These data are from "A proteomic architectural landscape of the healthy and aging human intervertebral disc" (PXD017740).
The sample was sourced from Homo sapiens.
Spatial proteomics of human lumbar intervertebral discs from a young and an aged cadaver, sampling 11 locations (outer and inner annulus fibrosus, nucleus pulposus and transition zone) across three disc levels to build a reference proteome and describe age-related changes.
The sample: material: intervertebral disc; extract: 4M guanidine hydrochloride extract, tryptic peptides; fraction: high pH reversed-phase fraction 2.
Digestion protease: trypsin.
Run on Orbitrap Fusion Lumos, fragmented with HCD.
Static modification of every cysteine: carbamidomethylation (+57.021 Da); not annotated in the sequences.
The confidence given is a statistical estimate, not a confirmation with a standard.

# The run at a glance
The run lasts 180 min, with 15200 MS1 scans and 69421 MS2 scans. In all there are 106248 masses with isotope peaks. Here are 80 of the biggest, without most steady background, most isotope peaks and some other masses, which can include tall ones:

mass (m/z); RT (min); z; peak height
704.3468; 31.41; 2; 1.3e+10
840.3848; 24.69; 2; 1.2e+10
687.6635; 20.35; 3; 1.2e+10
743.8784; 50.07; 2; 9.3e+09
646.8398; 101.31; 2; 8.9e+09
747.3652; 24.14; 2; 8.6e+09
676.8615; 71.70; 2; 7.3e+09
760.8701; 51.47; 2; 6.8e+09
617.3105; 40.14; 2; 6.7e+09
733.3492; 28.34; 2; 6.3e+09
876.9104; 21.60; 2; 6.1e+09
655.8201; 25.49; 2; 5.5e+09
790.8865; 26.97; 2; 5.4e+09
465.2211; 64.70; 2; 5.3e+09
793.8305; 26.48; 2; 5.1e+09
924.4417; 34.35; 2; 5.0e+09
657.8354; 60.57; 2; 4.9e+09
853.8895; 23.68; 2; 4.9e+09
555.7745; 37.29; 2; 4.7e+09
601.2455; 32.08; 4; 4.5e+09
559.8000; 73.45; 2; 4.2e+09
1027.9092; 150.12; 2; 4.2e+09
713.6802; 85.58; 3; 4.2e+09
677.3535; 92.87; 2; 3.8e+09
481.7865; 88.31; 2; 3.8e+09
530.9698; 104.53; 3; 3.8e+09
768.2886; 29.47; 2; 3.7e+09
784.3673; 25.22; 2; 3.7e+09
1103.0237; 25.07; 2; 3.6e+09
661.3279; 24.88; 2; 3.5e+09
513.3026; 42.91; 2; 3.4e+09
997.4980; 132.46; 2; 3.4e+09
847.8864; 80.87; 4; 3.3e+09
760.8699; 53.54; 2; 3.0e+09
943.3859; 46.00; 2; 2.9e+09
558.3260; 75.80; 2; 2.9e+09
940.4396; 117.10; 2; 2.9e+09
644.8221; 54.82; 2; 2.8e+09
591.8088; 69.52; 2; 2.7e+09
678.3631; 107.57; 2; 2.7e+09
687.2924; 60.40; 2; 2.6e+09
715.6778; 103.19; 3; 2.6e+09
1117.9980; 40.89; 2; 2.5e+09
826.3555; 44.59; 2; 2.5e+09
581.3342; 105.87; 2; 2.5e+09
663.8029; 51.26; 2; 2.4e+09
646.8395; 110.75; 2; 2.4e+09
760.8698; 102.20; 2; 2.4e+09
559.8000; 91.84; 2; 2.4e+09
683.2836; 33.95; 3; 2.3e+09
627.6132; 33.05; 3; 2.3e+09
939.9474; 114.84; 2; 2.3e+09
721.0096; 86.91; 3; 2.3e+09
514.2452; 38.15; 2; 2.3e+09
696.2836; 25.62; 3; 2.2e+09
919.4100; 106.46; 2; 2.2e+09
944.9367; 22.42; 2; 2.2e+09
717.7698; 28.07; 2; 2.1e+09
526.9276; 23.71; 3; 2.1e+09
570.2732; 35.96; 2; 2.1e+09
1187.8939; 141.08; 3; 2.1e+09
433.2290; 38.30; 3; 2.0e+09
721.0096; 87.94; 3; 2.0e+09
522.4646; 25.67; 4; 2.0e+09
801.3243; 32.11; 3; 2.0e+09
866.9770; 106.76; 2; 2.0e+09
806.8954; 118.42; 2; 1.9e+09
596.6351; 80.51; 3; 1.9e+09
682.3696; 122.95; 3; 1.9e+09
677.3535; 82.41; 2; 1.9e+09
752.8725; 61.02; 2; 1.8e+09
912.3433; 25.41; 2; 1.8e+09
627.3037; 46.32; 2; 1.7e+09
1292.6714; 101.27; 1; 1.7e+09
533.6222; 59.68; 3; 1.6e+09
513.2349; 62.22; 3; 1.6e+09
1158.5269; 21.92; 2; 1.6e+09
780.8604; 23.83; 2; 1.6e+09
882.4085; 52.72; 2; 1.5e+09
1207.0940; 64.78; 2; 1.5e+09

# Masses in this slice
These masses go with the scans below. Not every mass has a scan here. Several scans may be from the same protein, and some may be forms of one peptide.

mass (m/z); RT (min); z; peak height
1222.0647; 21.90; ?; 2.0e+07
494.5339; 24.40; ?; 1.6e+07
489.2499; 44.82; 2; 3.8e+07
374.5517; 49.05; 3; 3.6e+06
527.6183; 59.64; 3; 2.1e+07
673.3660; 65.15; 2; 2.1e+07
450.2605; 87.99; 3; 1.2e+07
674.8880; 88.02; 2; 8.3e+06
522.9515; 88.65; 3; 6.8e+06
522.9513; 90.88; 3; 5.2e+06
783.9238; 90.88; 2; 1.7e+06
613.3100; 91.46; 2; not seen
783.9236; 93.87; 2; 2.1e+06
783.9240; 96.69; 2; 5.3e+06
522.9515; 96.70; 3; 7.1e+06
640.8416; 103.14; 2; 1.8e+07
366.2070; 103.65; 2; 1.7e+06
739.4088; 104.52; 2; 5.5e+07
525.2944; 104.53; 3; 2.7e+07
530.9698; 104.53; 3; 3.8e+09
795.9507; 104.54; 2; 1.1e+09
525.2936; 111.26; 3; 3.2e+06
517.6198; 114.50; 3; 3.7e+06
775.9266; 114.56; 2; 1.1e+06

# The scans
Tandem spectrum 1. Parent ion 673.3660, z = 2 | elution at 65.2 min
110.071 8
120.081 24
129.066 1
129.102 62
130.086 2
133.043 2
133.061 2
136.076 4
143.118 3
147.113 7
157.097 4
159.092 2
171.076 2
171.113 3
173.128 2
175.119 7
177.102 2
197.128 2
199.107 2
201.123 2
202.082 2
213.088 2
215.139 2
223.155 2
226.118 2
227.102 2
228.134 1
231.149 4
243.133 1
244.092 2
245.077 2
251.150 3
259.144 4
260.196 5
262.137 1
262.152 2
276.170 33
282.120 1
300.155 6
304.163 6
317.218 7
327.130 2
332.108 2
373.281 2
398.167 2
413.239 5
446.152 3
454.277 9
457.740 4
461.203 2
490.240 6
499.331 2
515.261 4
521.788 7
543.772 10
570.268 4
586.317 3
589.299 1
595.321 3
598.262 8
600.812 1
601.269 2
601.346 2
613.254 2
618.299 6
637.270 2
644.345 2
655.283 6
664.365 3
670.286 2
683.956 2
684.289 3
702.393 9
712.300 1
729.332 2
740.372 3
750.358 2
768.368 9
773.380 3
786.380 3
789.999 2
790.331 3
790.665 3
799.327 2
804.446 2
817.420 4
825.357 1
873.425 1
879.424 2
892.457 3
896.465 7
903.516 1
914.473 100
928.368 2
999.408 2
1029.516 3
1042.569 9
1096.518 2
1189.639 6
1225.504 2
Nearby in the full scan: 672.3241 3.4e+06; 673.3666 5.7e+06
Peptide call: GVFKPDTFHGLK
Est. probability: 99%
Matched peaks: {"110.071": "immonium H", "120.081": "immonium F", "129.102": "a2", "130.086": "y1-NH3", "143.118": "GL-CO internal", "147.113": "y1", "157.097": "b2", "171.113": "GL internal", "213.088": "PD internal", "260.196": "y2", "276.170": "a3", "304.163": "b3", "317.218": "y3", "454.277": "y4", "457.740": "y8^2", "461.203": "PDTF internal", "515.261": "b9^2", "521.788": "y9^2", "543.772": "b10^2", "586.317": "y10-H2O^2", "595.321": "y10^2", "598.262": "PDTFH internal", "601.346": "y5", "644.345": "b6", "655.283": "PDTFHG internal", "664.365": "precursor-H2O^2", "702.393": "y6", "817.420": "y7", "892.457": "b8", "896.465": "y8-H2O", "914.473": "y8", "1029.516": "b9", "1042.569": "y9", "1189.639": "y10"}

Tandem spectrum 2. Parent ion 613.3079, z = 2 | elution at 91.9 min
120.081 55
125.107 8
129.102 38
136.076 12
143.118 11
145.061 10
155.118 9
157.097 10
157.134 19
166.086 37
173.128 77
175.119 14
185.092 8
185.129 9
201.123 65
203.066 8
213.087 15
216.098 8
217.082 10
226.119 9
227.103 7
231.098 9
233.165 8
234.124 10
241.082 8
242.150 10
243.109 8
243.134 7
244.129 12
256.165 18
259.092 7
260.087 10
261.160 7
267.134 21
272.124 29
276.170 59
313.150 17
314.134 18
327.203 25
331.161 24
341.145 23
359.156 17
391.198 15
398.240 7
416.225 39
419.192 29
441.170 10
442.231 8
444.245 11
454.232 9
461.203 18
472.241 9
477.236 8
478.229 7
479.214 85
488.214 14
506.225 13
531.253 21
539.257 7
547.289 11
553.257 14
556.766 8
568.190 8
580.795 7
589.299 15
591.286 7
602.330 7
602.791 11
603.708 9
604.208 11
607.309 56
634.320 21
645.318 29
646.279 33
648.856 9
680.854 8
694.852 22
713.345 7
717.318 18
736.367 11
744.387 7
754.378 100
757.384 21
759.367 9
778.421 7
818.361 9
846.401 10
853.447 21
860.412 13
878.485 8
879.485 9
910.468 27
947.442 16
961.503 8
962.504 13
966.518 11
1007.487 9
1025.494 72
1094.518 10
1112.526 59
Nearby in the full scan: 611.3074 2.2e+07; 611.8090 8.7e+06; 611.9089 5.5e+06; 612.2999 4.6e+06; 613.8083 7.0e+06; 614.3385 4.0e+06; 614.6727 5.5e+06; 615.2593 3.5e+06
Peptide call: LSDGVFKPDTF
Est. probability: 99%
Matched peaks: {"120.081": "immonium F", "129.102": "GV-CO internal", "157.097": "GV internal", "166.086": "y1", "173.128": "a2", "185.092": "PD-CO internal", "201.123": "b2", "203.066": "SD internal", "213.087": "PD internal", "217.082": "DT internal", "260.087": "SDG internal", "267.134": "y2", "272.124": "DGV internal", "276.170": "FK internal", "314.134": "PDT internal", "359.156": "SDGV internal", "419.192": "DGVF internal", "442.231": "KPDT internal", "444.245": "a5", "454.232": "b5-H2O", "461.203": "y4-H2O", "472.241": "b5", "479.214": "y4", "556.766": "y10^2", "589.299": "y5-H2O", "607.309": "y5", "736.367": "y6-H2O", "754.378": "y6", "853.447": "y7", "910.468": "y8", "1007.487": "y9-H2O", "1025.494": "y9", "1094.518": "y10-H2O", "1112.526": "y10"}

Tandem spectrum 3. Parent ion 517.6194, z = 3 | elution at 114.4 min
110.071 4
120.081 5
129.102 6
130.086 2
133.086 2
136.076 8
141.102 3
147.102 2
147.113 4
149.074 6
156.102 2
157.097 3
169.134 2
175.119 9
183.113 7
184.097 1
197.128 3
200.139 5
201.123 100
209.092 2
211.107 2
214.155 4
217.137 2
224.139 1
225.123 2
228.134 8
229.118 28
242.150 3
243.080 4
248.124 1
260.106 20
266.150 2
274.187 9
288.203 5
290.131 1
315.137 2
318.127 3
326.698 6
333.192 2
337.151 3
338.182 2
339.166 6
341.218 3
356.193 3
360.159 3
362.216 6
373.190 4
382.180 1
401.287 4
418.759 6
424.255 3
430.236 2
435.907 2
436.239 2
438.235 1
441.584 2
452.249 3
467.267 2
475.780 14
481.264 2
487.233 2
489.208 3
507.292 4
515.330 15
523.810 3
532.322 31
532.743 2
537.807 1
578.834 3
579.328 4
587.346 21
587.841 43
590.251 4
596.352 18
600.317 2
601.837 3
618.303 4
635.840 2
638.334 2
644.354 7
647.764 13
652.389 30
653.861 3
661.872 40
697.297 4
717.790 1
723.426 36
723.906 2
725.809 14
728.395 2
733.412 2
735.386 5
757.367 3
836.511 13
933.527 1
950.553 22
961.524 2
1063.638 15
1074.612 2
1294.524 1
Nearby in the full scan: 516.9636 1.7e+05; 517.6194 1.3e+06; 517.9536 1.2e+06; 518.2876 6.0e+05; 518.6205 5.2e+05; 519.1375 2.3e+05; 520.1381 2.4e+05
Peptide call: N(+0.98)LMQLNLAHNILR
Est. probability: 98%
Matched peaks: {"110.071": "immonium H", "175.119": "y1", "200.139": "LN-CO internal", "201.123": "a2", "211.107": "b2-H2O", "214.155": "QL-CO internal", "228.134": "LN internal", "229.118": "b2", "242.150": "QL internal", "260.106": "MQ internal", "288.203": "y2", "326.698": "y5^2", "341.218": "LNL internal", "356.193": "QLN internal", "360.159": "b3", "362.216": "y6^2", "373.190": "LMQ internal", "401.287": "y3", "418.759": "y7^2", "441.584": "y11^3", "467.267": "y8-NH3^2", "475.780": "y8^2", "487.233": "MQLN internal", "515.330": "y4", "523.810": "y9-NH3^2", "532.322": "y9^2", "587.841": "y10-NH3^2", "596.352": "y10^2", "652.389": "y5", "661.872": "y11^2", "723.426": "y6", "836.511": "y7", "933.527": "y8-NH3", "950.553": "y8", "1063.638": "y9"}

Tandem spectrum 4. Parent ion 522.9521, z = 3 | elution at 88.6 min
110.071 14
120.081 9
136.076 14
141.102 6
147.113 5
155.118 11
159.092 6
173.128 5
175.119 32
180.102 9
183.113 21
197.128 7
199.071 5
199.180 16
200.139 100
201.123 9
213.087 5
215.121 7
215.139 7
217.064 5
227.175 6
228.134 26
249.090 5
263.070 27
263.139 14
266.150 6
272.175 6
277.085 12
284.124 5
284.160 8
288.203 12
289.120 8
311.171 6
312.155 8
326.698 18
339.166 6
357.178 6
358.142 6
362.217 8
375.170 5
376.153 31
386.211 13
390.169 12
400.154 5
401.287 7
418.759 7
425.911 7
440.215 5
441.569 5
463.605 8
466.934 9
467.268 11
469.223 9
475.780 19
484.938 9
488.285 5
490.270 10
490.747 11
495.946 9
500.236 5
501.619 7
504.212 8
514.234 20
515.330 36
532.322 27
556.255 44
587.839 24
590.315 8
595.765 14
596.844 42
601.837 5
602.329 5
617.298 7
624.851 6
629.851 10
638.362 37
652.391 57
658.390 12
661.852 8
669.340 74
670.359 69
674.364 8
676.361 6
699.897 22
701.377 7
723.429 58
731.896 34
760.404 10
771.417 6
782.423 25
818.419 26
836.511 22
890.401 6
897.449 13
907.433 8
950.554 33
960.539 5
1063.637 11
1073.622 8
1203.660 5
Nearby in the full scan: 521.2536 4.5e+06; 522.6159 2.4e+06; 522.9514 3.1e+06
Compared with scan 3, the neutral mass is about 16.00 Da heavier. Recurring here: scan 3's y6, y6^2, y7, y7^2, y8, y8^2, y9 and y9^2.
Peptide call: NLM(+15.99)Q(+0.98)LNLAHNILR
Est. probability: 99%
Matched peaks: {"110.071": "immonium H", "175.119": "y1", "199.180": "IL-CO internal", "200.139": "a2", "227.175": "IL internal", "228.134": "b2", "249.090": "M(+15.99)Q(+0.98)-CO internal", "277.085": "M(+15.99)Q(+0.98) internal", "288.203": "y2", "311.171": "b3-CH4SO", "326.698": "y5^2", "357.178": "Q(+0.98)LN internal", "358.142": "b3-NH3", "362.217": "y6^2", "375.170": "b3", "390.169": "LM(+15.99)Q(+0.98) internal", "401.287": "y3", "418.759": "y7^2", "440.215": "b4-CH4SO", "467.268": "y8-NH3^2", "475.780": "y8^2", "484.938": "y12^3", "501.619": "precursor-CH4SO^3", "504.212": "b4", "515.330": "y4", "532.322": "y9^2", "596.844": "y10^2", "617.298": "b5", "638.362": "y11-CH4SO^2", "652.391": "y5", "661.852": "y11-NH3^2", "670.359": "y11^2", "723.429": "y6", "836.511": "y7", "897.449": "b8-H2O", "950.554": "y8", "1063.637": "y9"}

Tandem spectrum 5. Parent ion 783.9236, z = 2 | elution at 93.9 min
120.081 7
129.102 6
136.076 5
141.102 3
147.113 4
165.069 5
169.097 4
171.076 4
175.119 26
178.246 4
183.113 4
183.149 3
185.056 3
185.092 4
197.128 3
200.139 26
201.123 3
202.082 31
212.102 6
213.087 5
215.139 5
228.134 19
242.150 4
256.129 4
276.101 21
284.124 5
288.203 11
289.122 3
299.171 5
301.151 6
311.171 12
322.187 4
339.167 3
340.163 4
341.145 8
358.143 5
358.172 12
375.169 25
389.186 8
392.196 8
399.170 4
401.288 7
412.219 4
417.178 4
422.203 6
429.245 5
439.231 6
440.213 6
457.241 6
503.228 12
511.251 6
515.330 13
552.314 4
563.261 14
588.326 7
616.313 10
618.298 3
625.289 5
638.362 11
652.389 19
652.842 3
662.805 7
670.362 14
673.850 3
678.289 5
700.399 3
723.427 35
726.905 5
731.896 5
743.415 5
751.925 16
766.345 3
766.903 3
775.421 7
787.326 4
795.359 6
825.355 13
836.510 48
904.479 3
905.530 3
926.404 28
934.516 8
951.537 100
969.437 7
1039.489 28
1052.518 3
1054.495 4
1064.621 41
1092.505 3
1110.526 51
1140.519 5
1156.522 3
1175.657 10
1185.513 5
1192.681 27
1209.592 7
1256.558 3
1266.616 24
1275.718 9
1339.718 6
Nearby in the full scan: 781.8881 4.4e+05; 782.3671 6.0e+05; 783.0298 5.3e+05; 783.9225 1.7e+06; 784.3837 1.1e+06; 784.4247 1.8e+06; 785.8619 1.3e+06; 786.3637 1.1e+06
Same neutral mass as scan 4, at another charge, but 5 min later. A modification may sit on another residue here, which would move the fragments between the two sites. The peaks in common include that scan's y1, y2, y3, y4, y5, y6, y7 and y11^2.
Peptide call: NLM(+15.99)QLN(+0.98)LAHNILR
Est. probability: 99%
Matched peaks: {"175.119": "y1", "200.139": "a2", "228.134": "b2", "242.150": "QL internal", "276.101": "M(+15.99)Q internal", "288.203": "y2", "311.171": "b3-CH4SO", "322.187": "LAH internal", "358.143": "b3-NH3", "375.169": "b3", "389.186": "LM(+15.99)Q internal", "401.288": "y3", "439.231": "b4-CH4SO", "503.228": "b4", "515.330": "y4", "552.314": "b5-CH4SO", "588.326": "y10-NH3^2", "616.313": "b5", "638.362": "y11-CH4SO^2", "652.389": "y5", "670.362": "y11^2", "723.427": "y6", "726.905": "y12^2", "751.925": "precursor-CH4SO^2", "836.510": "y7", "934.516": "y8-NH3", "951.537": "y8", "1052.518": "b9", "1064.621": "y9", "1175.657": "y10-NH3", "1192.681": "y10", "1275.718": "y11-CH4SO", "1339.718": "y11"}

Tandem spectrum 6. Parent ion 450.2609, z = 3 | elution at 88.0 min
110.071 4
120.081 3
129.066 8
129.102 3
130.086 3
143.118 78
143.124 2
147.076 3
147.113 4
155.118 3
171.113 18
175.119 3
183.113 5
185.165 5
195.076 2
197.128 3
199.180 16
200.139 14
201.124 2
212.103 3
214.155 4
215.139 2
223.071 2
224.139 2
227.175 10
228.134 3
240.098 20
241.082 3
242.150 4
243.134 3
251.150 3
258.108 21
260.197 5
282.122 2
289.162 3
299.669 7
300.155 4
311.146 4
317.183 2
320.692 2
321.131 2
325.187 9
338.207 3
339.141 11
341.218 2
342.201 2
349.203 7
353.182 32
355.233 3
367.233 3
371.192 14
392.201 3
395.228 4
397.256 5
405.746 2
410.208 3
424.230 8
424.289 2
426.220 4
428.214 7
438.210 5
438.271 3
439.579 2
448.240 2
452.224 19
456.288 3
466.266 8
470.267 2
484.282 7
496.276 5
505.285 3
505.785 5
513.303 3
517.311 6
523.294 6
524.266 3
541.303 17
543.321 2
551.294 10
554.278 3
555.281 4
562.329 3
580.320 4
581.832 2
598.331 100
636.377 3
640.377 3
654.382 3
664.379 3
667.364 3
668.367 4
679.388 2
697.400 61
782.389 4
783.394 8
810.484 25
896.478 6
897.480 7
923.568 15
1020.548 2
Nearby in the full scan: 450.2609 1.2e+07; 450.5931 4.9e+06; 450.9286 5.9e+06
Peptide call: NLLLLDLQHNR
Est. probability: 90%
Matched peaks: {"110.071": "immonium H", "175.119": "y1", "200.139": "a2", "228.134": "b2", "289.162": "y2", "341.218": "b3", "426.220": "y3", "448.240": "y7^2", "554.278": "y4", "667.364": "y5", "782.389": "y6"}

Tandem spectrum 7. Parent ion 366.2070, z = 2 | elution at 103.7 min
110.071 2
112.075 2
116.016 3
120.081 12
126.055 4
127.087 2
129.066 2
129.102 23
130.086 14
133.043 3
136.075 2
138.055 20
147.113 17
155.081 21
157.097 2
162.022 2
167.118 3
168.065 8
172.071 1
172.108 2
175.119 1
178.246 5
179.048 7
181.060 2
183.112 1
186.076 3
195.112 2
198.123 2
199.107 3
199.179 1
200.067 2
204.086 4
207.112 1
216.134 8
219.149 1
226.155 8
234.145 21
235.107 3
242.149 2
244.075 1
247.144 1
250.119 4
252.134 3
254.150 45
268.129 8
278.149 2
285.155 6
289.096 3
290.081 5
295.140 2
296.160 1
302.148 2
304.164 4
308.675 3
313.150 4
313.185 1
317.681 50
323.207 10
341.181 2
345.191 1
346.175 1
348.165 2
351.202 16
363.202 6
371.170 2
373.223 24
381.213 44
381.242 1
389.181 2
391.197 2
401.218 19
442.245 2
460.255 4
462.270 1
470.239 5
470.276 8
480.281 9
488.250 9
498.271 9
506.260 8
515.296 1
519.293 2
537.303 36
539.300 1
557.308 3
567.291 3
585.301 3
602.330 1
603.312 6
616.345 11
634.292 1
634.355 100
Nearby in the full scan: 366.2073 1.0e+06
Peptide call: PPGVFSK
Est. probability: 99%
Matched peaks: {"120.081": "immonium F", "127.087": "PG-CO internal", "129.102": "y1-H2O", "130.086": "y1-NH3", "147.113": "y1", "155.081": "PG internal", "157.097": "GV internal", "167.118": "a2", "195.112": "b2", "207.112": "FS-CO internal", "216.134": "y2-H2O", "219.149": "VF-CO internal", "234.145": "y2", "235.107": "FS internal", "247.144": "VF internal", "252.134": "b3", "254.150": "PGV internal", "304.164": "GVF internal", "308.675": "y6-H2O^2", "317.681": "y6^2", "323.207": "a4", "351.202": "b4", "363.202": "y3-H2O", "381.213": "y3", "391.197": "GVFS internal", "401.218": "PGVF internal", "462.270": "y4-H2O", "470.276": "a5", "480.281": "y4", "488.250": "PGVFS internal", "498.271": "b5", "519.293": "y5-H2O", "537.303": "y5", "557.308": "a6", "567.291": "b6-H2O", "585.301": "b6", "616.345": "y6-H2O", "634.355": "y6"}

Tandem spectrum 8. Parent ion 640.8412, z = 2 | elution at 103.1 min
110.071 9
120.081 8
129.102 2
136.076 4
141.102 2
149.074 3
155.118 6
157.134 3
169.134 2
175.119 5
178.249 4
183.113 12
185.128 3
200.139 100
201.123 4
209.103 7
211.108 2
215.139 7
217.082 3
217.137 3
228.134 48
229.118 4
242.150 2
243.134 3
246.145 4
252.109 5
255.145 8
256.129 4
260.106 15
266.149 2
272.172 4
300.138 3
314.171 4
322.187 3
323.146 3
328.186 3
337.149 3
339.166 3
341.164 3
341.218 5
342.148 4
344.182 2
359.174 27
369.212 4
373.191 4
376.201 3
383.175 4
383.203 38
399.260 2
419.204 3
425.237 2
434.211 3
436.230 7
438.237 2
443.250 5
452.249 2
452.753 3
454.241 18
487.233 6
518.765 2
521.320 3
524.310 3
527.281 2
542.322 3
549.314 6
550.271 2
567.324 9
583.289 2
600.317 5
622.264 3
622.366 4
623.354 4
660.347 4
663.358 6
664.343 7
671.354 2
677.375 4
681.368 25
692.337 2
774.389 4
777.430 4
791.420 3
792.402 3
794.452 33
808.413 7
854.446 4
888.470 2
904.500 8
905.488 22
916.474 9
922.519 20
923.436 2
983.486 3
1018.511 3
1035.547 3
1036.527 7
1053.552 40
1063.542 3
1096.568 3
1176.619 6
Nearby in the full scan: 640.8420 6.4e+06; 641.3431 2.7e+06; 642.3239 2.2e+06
Relative to scan 5, the neutral mass is about 286.16 Da lighter. Shared peaks include scan 5's b2. Moved by the same mass, divided by the ion's charge: that scan's y11 to 1053.552 (y9 here), y11^2 to 527.281 (y9^2 here).
Peptide call: NLMQLNLAHNI
Est. probability: 99%
Matched peaks: {"110.071": "immonium H", "157.134": "LA-CO internal", "185.128": "LA internal", "200.139": "a2", "209.103": "AH internal", "211.108": "b2-NH3", "228.134": "b2", "229.118": "y2-NH3", "242.150": "QL internal", "246.145": "y2", "252.109": "HN internal", "260.106": "MQ internal", "322.187": "LAH internal", "323.146": "AHN internal", "341.164": "b3-H2O", "341.218": "LNL internal", "342.148": "b3-NH3", "359.174": "b3", "373.191": "LMQ internal", "383.203": "y3", "436.230": "y4-H2O", "454.241": "y4", "487.233": "b4", "518.765": "y9-NH3^2", "527.281": "y9^2", "567.324": "y5", "583.289": "b5-NH3", "600.317": "b5", "664.343": "y6-NH3", "681.368": "y6", "777.430": "y7-NH3", "794.452": "y7", "905.488": "y8-NH3", "1018.511": "b9-NH3", "1035.547": "b9", "1036.527": "y9-NH3", "1053.552": "y9"}

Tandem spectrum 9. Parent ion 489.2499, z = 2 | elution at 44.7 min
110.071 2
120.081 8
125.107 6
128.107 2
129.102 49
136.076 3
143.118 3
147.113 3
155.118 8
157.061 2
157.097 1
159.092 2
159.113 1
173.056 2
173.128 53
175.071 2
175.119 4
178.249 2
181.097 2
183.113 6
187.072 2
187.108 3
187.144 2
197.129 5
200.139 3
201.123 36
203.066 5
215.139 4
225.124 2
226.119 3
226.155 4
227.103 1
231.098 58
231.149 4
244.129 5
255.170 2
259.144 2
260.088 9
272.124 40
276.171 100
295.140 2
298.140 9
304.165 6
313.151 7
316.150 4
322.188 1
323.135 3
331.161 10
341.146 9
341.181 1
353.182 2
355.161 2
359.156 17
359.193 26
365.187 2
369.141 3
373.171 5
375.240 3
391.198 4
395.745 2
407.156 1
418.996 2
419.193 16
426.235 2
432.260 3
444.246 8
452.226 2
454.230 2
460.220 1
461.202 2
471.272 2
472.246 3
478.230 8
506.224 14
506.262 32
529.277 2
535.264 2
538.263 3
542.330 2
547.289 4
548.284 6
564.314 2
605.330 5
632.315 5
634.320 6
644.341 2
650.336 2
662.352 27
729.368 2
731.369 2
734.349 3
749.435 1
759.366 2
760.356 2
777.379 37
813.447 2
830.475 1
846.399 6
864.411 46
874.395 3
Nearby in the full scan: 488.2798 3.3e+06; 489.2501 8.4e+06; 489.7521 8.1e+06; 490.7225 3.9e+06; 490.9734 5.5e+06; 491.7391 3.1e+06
Against scan 2, this peptide measures about 248.12 Da lighter. Recurring here: that scan's b2 and b5. Moved by the same mass: scan 2's y4 to 231.098 (y2 here), y5 to 359.193 (y3 here), y6 to 506.262 (y4 here), y7 to 605.330 (y5 here), y8 to 662.352 (y6 here).
Peptide call: LSDGVFKPD
Est. probability: 99%
Matched peaks: {"120.081": "immonium F", "129.102": "GV-CO internal", "157.097": "GV internal", "173.056": "DG internal", "173.128": "a2", "175.071": "SD-CO internal", "183.113": "b2-H2O", "201.123": "b2", "203.066": "SD internal", "226.155": "KP internal", "231.098": "y2", "260.088": "SDG internal", "272.124": "DGV internal", "276.171": "FK internal", "298.140": "b3-H2O", "304.165": "GVF internal", "316.150": "b3", "341.181": "y3-H2O", "355.161": "b4-H2O", "359.156": "SDGV internal", "359.193": "y3", "373.171": "b4", "375.240": "VFK internal", "419.193": "DGVF internal", "432.260": "GVFK internal", "444.246": "a5", "454.230": "b5-H2O", "472.246": "b5", "506.262": "y4", "605.330": "y5", "644.341": "y6-H2O", "662.352": "y6", "759.366": "y7-H2O", "760.356": "y7-NH3", "777.379": "y7", "846.399": "y8-H2O", "864.411": "y8"}

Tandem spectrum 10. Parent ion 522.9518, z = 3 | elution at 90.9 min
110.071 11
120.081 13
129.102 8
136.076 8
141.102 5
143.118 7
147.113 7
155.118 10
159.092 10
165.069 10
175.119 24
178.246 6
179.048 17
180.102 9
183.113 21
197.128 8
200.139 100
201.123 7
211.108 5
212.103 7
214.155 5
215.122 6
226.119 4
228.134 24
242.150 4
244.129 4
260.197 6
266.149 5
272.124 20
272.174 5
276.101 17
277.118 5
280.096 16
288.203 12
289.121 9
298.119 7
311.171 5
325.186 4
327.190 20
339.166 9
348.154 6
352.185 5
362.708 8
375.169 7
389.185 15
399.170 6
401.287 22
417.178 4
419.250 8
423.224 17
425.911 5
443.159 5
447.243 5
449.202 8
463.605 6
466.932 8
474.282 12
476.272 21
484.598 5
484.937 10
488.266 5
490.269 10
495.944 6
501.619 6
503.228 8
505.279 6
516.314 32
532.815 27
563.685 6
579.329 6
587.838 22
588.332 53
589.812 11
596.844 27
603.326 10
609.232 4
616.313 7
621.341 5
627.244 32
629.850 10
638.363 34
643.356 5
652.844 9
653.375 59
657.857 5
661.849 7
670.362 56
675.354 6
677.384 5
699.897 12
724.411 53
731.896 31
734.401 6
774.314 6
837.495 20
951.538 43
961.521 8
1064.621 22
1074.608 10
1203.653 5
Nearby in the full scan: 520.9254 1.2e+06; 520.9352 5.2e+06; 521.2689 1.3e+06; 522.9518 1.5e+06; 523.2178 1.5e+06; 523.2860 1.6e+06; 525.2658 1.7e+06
Same precursor as scan 4, but 2 min later. A modification may sit on another residue here, which would move the fragments between the two sites. The peaks in common include scan 4's b2, b3, y1, y2, y3, y10^2, y11^2 and y12^3.
Peptide call: NLM(+15.99)QLNLAHN(+0.98)ILR
Est. probability: 99%
Matched peaks: {"110.071": "immonium H", "175.119": "y1", "200.139": "a2", "211.108": "b2-NH3", "214.155": "QL-CO internal", "228.134": "b2", "242.150": "QL internal", "276.101": "M(+15.99)Q internal", "288.203": "y2", "311.171": "b3-CH4SO", "327.190": "y5^2", "362.708": "y6^2", "375.169": "b3", "389.185": "LM(+15.99)Q internal", "401.287": "y3", "419.250": "y7^2", "447.243": "y11^3", "476.272": "y8^2", "484.937": "y12^3", "501.619": "precursor-CH4SO^3", "503.228": "b4", "516.314": "y4", "532.815": "y9^2", "588.332": "y10-NH3^2", "596.844": "y10^2", "616.313": "b5", "638.363": "y11-CH4SO^2", "653.375": "y5", "661.849": "y11-NH3^2", "670.362": "y11^2", "724.411": "y6", "837.495": "y7", "951.538": "y8", "1064.621": "y9"}

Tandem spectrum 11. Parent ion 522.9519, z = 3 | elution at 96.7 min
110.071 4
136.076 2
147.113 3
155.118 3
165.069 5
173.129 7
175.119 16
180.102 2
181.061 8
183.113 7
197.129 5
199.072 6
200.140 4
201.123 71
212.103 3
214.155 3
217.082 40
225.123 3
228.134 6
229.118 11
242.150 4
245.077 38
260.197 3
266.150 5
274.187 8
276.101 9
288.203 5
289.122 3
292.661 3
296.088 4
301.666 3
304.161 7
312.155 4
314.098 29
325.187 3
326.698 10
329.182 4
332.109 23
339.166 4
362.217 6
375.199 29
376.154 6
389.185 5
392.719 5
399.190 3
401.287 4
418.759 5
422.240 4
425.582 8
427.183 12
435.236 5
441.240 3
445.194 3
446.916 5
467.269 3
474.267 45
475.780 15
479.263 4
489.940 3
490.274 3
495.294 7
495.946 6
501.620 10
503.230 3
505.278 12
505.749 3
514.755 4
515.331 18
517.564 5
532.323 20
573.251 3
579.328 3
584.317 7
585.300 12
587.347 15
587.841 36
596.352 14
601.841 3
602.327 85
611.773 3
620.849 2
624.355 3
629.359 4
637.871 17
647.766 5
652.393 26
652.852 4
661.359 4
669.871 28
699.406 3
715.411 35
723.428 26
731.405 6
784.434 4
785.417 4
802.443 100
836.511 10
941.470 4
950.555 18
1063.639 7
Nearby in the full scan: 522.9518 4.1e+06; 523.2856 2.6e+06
The same precursor as scan 10, but 6 min later. A modification may sit on another residue here, which would move the fragments between the two sites. The peaks in common include that scan's y1, y2 and y3.
Peptide call: N(+0.98)LM(+15.99)QLNLAHNILR
Est. probability: 98%
Matched peaks: {"110.071": "immonium H", "175.119": "y1", "201.123": "a2", "229.118": "b2", "288.203": "y2", "312.155": "b3-CH4SO", "326.698": "y5^2", "362.217": "y6^2", "376.154": "b3", "389.185": "LM(+15.99)Q internal", "401.287": "y3", "418.759": "y7^2", "446.916": "y11^3", "467.269": "y8-NH3^2", "475.780": "y8^2", "501.620": "precursor-CH4SO^3", "503.230": "M(+15.99)QLN internal", "515.331": "y4", "532.323": "y9^2", "587.841": "y10-NH3^2", "596.352": "y10^2", "637.871": "y11-CH4SO^2", "652.393": "y5", "661.359": "y11-NH3^2", "669.871": "y11^2", "723.428": "y6", "836.511": "y7", "950.555": "y8", "1063.639": "y9"}

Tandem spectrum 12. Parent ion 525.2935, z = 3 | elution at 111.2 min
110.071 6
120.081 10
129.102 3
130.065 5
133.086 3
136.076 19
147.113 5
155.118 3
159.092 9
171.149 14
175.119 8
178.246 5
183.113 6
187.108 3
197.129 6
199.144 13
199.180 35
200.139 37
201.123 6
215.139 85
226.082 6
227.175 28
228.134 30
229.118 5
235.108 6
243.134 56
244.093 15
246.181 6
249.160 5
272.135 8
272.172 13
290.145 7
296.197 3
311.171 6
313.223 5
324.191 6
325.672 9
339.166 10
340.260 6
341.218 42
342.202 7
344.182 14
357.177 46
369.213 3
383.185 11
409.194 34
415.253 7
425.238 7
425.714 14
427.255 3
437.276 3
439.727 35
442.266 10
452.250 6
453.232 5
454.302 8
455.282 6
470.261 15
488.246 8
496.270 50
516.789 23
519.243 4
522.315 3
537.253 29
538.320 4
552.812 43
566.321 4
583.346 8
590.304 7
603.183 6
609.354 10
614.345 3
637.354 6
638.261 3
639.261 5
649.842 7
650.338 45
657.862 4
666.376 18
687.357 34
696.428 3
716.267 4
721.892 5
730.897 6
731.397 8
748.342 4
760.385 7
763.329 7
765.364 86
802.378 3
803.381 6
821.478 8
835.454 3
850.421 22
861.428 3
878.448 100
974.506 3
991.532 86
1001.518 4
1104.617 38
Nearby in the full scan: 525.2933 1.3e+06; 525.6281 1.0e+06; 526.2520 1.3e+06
Peptide call: LENLLLLDLQHN(-17.03)R
Est. probability: 75%
Close rivals: anything else - 25%
Matched peaks: {"110.071": "immonium H", "175.119": "y1", "199.180": "LL-CO internal", "200.139": "NL-CO internal", "201.123": "LD-CO internal", "215.139": "a2", "226.082": "EN-H2O internal", "227.175": "LL internal", "228.134": "NL internal", "229.118": "LD internal", "243.134": "b2", "244.093": "EN internal", "272.135": "y2", "325.672": "y5^2", "339.166": "b3-H2O", "340.260": "LLL internal", "341.218": "NLL internal", "342.202": "LLD internal", "357.177": "b3", "383.185": "y6^2", "409.194": "y3", "439.727": "y7^2", "442.266": "a4", "452.250": "b4-H2O", "453.232": "b4-NH3", "454.302": "NLLL internal", "470.261": "b4", "496.270": "y8^2", "519.243": "y4-H2O", "537.253": "y4", "552.812": "y9^2", "566.321": "b5-NH3", "583.346": "b5", "609.354": "y10^2", "650.338": "y5", "657.862": "y11-NH3^2", "666.376": "y11^2", "696.428": "b6", "721.892": "y12-H2O^2", "730.897": "y12^2", "731.397": "y12^2 13C", "748.342": "y6-NH3", "765.364": "y6", "861.428": "y7-NH3", "878.448": "y7", "974.506": "y8-NH3", "991.532": "y8", "1104.617": "y9"}

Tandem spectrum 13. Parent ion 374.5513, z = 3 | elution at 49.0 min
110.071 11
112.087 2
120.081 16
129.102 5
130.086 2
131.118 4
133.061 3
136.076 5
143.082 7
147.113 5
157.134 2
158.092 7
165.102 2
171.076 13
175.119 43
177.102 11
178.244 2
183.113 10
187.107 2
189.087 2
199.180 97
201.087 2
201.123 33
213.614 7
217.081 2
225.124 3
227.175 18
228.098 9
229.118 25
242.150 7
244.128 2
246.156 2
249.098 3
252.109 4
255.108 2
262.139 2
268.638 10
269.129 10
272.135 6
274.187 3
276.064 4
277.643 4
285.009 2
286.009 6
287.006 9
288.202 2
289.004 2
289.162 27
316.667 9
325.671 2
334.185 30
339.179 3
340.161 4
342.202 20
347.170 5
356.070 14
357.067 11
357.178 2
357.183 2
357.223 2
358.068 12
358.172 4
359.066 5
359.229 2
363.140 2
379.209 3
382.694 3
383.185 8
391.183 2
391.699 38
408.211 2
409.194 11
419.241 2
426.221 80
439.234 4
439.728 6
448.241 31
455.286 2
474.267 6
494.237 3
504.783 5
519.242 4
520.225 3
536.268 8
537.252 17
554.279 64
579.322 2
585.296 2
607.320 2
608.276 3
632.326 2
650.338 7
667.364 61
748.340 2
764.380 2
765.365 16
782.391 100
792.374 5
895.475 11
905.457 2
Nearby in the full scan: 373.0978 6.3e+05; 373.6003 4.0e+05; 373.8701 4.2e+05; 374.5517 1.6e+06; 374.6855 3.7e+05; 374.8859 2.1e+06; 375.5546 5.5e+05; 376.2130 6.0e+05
Relative to scan 6, the neutral mass is about 227.13 Da lighter. Recurring here: that scan's y1, y2, y3, y4, y5, y6 and y7^2.
Peptide call: LLLDLQHNR
Est. probability: 99%
Matched peaks: {"110.071": "immonium H", "112.087": "immonium R-NH3", "158.092": "y1-NH3", "175.119": "y1", "199.180": "a2", "201.123": "LD-CO internal", "213.614": "y3^2", "227.175": "b2", "229.118": "LD internal", "242.150": "LQ internal", "252.109": "HN internal", "269.129": "y4-NH3^2", "272.135": "y2-NH3", "277.643": "y4^2", "289.162": "y2", "325.671": "y5-NH3^2", "334.185": "y5^2", "342.202": "LLD internal", "357.178": "DLQ internal", "379.209": "LQH internal", "382.694": "y6-H2O^2", "383.185": "y6-NH3^2", "391.699": "y6^2", "408.211": "y3-H2O", "409.194": "y3-NH3", "426.221": "y3", "439.234": "y7-H2O^2", "439.728": "y7-NH3^2", "448.241": "y7^2", "455.286": "b4", "474.267": "b8^2", "494.237": "DLQH internal", "504.783": "y8^2", "536.268": "y4-H2O", "537.252": "y4-NH3", "554.279": "y4", "650.338": "y5-NH3", "667.364": "y5", "764.380": "y6-H2O", "765.365": "y6-NH3", "782.391": "y6", "895.475": "y7"}

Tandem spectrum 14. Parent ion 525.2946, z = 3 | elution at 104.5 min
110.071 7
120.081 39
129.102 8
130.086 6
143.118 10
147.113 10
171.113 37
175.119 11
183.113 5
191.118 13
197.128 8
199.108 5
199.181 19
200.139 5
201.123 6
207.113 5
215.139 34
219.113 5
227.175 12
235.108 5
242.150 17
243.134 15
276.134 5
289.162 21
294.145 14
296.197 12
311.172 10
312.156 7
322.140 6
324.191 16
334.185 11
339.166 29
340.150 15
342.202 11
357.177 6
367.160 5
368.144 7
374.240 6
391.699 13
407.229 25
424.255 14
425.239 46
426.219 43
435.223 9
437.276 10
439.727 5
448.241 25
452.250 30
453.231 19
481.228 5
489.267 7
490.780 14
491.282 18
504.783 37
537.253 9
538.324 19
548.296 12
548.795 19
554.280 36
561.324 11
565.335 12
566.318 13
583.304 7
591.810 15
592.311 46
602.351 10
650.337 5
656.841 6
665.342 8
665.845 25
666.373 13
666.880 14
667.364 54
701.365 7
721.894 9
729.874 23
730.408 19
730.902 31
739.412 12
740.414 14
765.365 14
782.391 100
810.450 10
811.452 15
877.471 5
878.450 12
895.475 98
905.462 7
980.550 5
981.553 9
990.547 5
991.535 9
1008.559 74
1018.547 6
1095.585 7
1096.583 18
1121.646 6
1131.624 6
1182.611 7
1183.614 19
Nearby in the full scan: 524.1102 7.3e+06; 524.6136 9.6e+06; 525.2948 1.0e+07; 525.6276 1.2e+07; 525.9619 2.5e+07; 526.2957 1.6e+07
Against scan 6, the neutral mass is about 225.10 Da heavier. Recurring here: that scan's y1, y2, y3, y4, y5, y6 and y7^2. Moved by the same mass: that scan's b2 to 453.231 (b4 here), b3 to 566.318 (b5 here).
Peptide call: LEN(-17.03)LLLLDLQHNR
Est. probability: 70%
Close rivals: anything else - 30%
Matched peaks: {"110.071": "immonium H", "175.119": "y1", "199.181": "LL-CO internal", "215.139": "a2", "227.175": "LL internal", "242.150": "LQ internal", "243.134": "b2", "289.162": "y2", "312.156": "a3", "322.140": "b3-H2O", "324.191": "N(-17.03)LL internal", "334.185": "y5^2", "340.150": "b3", "342.202": "LLD internal", "357.177": "DLQ internal", "391.699": "y6^2", "425.239": "a4", "426.219": "y3", "435.223": "b4-H2O", "437.276": "N(-17.03)LLL internal", "439.727": "y7-NH3^2", "448.241": "y7^2", "453.231": "b4", "504.783": "y8^2", "537.253": "y4-NH3", "538.324": "a5", "554.280": "y4", "561.324": "y9^2", "566.318": "b5", "650.337": "y5-NH3", "666.373": "y11^2", "666.880": "y11^2 13C", "667.364": "y5", "721.894": "y12-H2O^2", "730.902": "y12^2", "765.365": "y6-NH3", "782.391": "y6", "877.471": "y7-H2O", "878.450": "y7-NH3", "895.475": "y7", "990.547": "y8-H2O", "991.535": "y8-NH3", "1008.559": "y8", "1121.646": "y9", "1131.624": "b10-NH3"}

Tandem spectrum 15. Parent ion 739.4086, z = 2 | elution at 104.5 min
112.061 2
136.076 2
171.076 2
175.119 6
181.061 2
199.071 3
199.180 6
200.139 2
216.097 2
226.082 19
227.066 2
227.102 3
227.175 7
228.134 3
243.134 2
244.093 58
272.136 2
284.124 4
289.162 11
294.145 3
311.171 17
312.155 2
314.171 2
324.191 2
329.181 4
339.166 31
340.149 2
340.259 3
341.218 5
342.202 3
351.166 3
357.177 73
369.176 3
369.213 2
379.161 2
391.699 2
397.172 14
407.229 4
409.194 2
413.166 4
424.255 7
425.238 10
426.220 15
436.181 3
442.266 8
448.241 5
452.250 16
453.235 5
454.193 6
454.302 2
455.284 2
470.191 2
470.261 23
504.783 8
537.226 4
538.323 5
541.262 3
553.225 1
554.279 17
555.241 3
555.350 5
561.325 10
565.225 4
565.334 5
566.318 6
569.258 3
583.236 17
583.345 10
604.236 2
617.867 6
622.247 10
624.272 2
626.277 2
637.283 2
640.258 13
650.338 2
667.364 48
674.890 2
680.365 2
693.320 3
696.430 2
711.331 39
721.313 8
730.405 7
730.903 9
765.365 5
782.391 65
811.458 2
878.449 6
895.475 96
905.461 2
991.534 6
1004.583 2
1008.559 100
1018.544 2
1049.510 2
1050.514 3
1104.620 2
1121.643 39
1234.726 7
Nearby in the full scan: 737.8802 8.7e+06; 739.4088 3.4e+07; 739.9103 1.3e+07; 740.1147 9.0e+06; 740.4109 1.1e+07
Against scan 6, the neutral mass is about 129.04 Da heavier. Shared peaks include that scan's y1, y2, y3, y4, y5, y6 and y7^2. Shifted by that mass: scan 6's b2 to 357.177 (b3 here), b3 to 470.261 (b4 here).
Peptide call: ENLLLLDLQHNR
Est. probability: 99%
Matched peaks: {"175.119": "y1", "199.180": "LL-CO internal", "200.139": "NL-CO internal", "216.097": "a2", "226.082": "b2-H2O", "227.066": "b2-NH3", "227.175": "LL internal", "228.134": "NL internal", "244.093": "b2", "272.136": "y2-NH3", "289.162": "y2", "329.181": "a3", "339.166": "b3-H2O", "340.149": "b3-NH3", "340.259": "LLL internal", "341.218": "NLL internal", "342.202": "LLD internal", "357.177": "b3", "391.699": "y6^2", "409.194": "y3-NH3", "426.220": "y3", "442.266": "a4", "448.241": "y7^2", "452.250": "b4-H2O", "453.235": "b4-NH3", "454.302": "NLLL internal", "455.284": "LLLD internal", "470.261": "b4", "504.783": "y8^2", "554.279": "y4", "555.350": "a5", "561.325": "y9^2", "565.334": "b5-H2O", "566.318": "b5-NH3", "583.345": "b5", "617.867": "y10^2", "650.338": "y5-NH3", "667.364": "y5", "674.890": "y11^2", "696.430": "b6", "730.405": "precursor-H2O^2", "730.903": "precursor-NH3^2", "765.365": "y6-NH3", "782.391": "y6", "811.458": "b7", "878.449": "y7-NH3", "895.475": "y7", "991.534": "y8-NH3", "1008.559": "y8", "1104.620": "y9-NH3", "1121.643": "y9", "1234.726": "y10"}

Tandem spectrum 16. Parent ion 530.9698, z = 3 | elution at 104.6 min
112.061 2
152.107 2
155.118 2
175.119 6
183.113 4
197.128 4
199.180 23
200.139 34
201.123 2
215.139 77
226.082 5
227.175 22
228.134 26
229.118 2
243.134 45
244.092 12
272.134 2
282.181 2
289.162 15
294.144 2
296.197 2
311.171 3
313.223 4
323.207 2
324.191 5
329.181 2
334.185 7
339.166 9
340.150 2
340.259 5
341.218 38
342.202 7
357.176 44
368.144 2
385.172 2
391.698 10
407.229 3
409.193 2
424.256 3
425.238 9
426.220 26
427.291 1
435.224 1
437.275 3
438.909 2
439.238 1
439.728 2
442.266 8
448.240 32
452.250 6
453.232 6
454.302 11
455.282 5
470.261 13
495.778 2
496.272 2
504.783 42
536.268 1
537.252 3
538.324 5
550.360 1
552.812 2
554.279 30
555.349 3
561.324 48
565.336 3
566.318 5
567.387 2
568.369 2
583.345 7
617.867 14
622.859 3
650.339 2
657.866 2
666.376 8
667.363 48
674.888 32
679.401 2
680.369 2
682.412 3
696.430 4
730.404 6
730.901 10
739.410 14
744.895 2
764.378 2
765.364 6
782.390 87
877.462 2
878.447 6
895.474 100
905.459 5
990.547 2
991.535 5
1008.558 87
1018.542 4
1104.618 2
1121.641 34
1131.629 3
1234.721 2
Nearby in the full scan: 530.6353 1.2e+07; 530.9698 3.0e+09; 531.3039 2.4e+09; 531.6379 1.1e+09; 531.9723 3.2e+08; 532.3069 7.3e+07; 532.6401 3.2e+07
Relative to scan 15, this peptide measures about 113.08 Da heavier. The two peak together, so the shorter may have broken off the longer in the ion source. Shared peaks include scan 15's y7^2, y8, y8^2, y9, y9^2, y10, y10^2 and y11^2. Moved by the same mass: that scan's b2 to 357.176 (b3 here), b3 to 470.261 (b4 here), b4 to 583.345 (b5 here), b5 to 696.430 (b6 here).
Peptide call: LENLLLLDLQHNR
Est. probability: 99%
Matched peaks: {"175.119": "y1", "199.180": "LL-CO internal", "200.139": "NL-CO internal", "201.123": "LD-CO internal", "215.139": "a2", "226.082": "EN-H2O internal", "227.175": "LL internal", "228.134": "NL internal", "229.118": "LD internal", "243.134": "b2", "244.092": "EN internal", "272.134": "y2-NH3", "289.162": "y2", "329.181": "a3", "334.185": "y5^2", "339.166": "b3-H2O", "340.150": "b3-NH3", "340.259": "LLL internal", "341.218": "NLL internal", "342.202": "LLD internal", "357.176": "b3", "391.698": "y6^2", "409.193": "y3-NH3", "426.220": "y3", "439.238": "y7-H2O^2", "439.728": "y7-NH3^2", "442.266": "a4", "448.240": "y7^2", "452.250": "b4-H2O", "453.232": "b4-NH3", "454.302": "NLLL internal", "470.261": "b4", "495.778": "y8-H2O^2", "496.272": "y8-NH3^2", "504.783": "y8^2", "536.268": "y4-H2O", "537.252": "y4-NH3", "552.812": "y9-NH3^2", "554.279": "y4", "555.349": "a5", "561.324": "y9^2", "565.336": "b5-H2O", "566.318": "b5-NH3", "583.345": "b5", "617.867": "y10^2", "650.339": "y5-NH3", "666.376": "y11-NH3^2", "667.363": "y5", "674.888": "y11^2", "679.401": "b6-NH3", "696.430": "b6", "730.404": "y12-H2O^2", "730.901": "y12-NH3^2", "739.410": "y12^2", "764.378": "y6-H2O", "765.364": "y6-NH3", "782.390": "y6", "877.462": "y7-H2O", "878.447": "y7-NH3", "895.474": "y7", "990.547": "y8-H2O", "991.535": "y8-NH3", "1008.558": "y8", "1104.618": "y9-NH3", "1121.641": "y9", "1234.721": "y10"}

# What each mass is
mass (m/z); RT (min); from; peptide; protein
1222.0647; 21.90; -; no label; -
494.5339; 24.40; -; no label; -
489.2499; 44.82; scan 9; LSDGVFKPD; PRELP
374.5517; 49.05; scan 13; LLLDLQHNR; PRELP
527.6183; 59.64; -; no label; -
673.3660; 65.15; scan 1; GVFKPDTFHGLK; PRELP
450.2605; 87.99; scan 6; NLLLLDLQHNR; PRELP
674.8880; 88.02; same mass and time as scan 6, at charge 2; NLLLLDLQHNR; PRELP
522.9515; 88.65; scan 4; NLM(+15.99)Q(+0.98)LNLAHNILR; PRELP
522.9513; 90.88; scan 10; NLM(+15.99)QLNLAHN(+0.98)ILR; PRELP
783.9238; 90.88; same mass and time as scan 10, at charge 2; NLM(+15.99)QLNLAHN(+0.98)ILR; PRELP
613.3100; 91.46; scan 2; LSDGVFKPDTF; PRELP
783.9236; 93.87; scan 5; NLM(+15.99)QLN(+0.98)LAHNILR; PRELP
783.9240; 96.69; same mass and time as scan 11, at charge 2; N(+0.98)LM(+15.99)QLNLAHNILR; PRELP
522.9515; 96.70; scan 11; N(+0.98)LM(+15.99)QLNLAHNILR; PRELP
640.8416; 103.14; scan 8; NLMQLNLAHNI; PRELP
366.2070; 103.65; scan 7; PPGVFSK; PRELP
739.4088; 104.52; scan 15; ENLLLLDLQHNR; PRELP
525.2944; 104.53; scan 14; LEN(-17.03)LLLLDLQHNR (uncertain); PRELP, if the peptide is right
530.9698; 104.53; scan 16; LENLLLLDLQHNR; PRELP
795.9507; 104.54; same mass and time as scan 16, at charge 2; LENLLLLDLQHNR; PRELP
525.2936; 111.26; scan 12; LENLLLLDLQHN(-17.03)R (uncertain); PRELP, if the peptide is right
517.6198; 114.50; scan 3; N(+0.98)LMQLNLAHNILR; PRELP
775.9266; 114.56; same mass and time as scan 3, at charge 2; N(+0.98)LMQLNLAHNILR; PRELP

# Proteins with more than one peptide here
- Scans 1, 2, 3, 4, 5, 6, 7, 8, 9, 10, 11, 13, 15 and 16: 10 peptides of Prolargin (PRELP, P51888). These scans cover residues 187-234 of its 382 residues. Scans 12 and 14 may belong here too.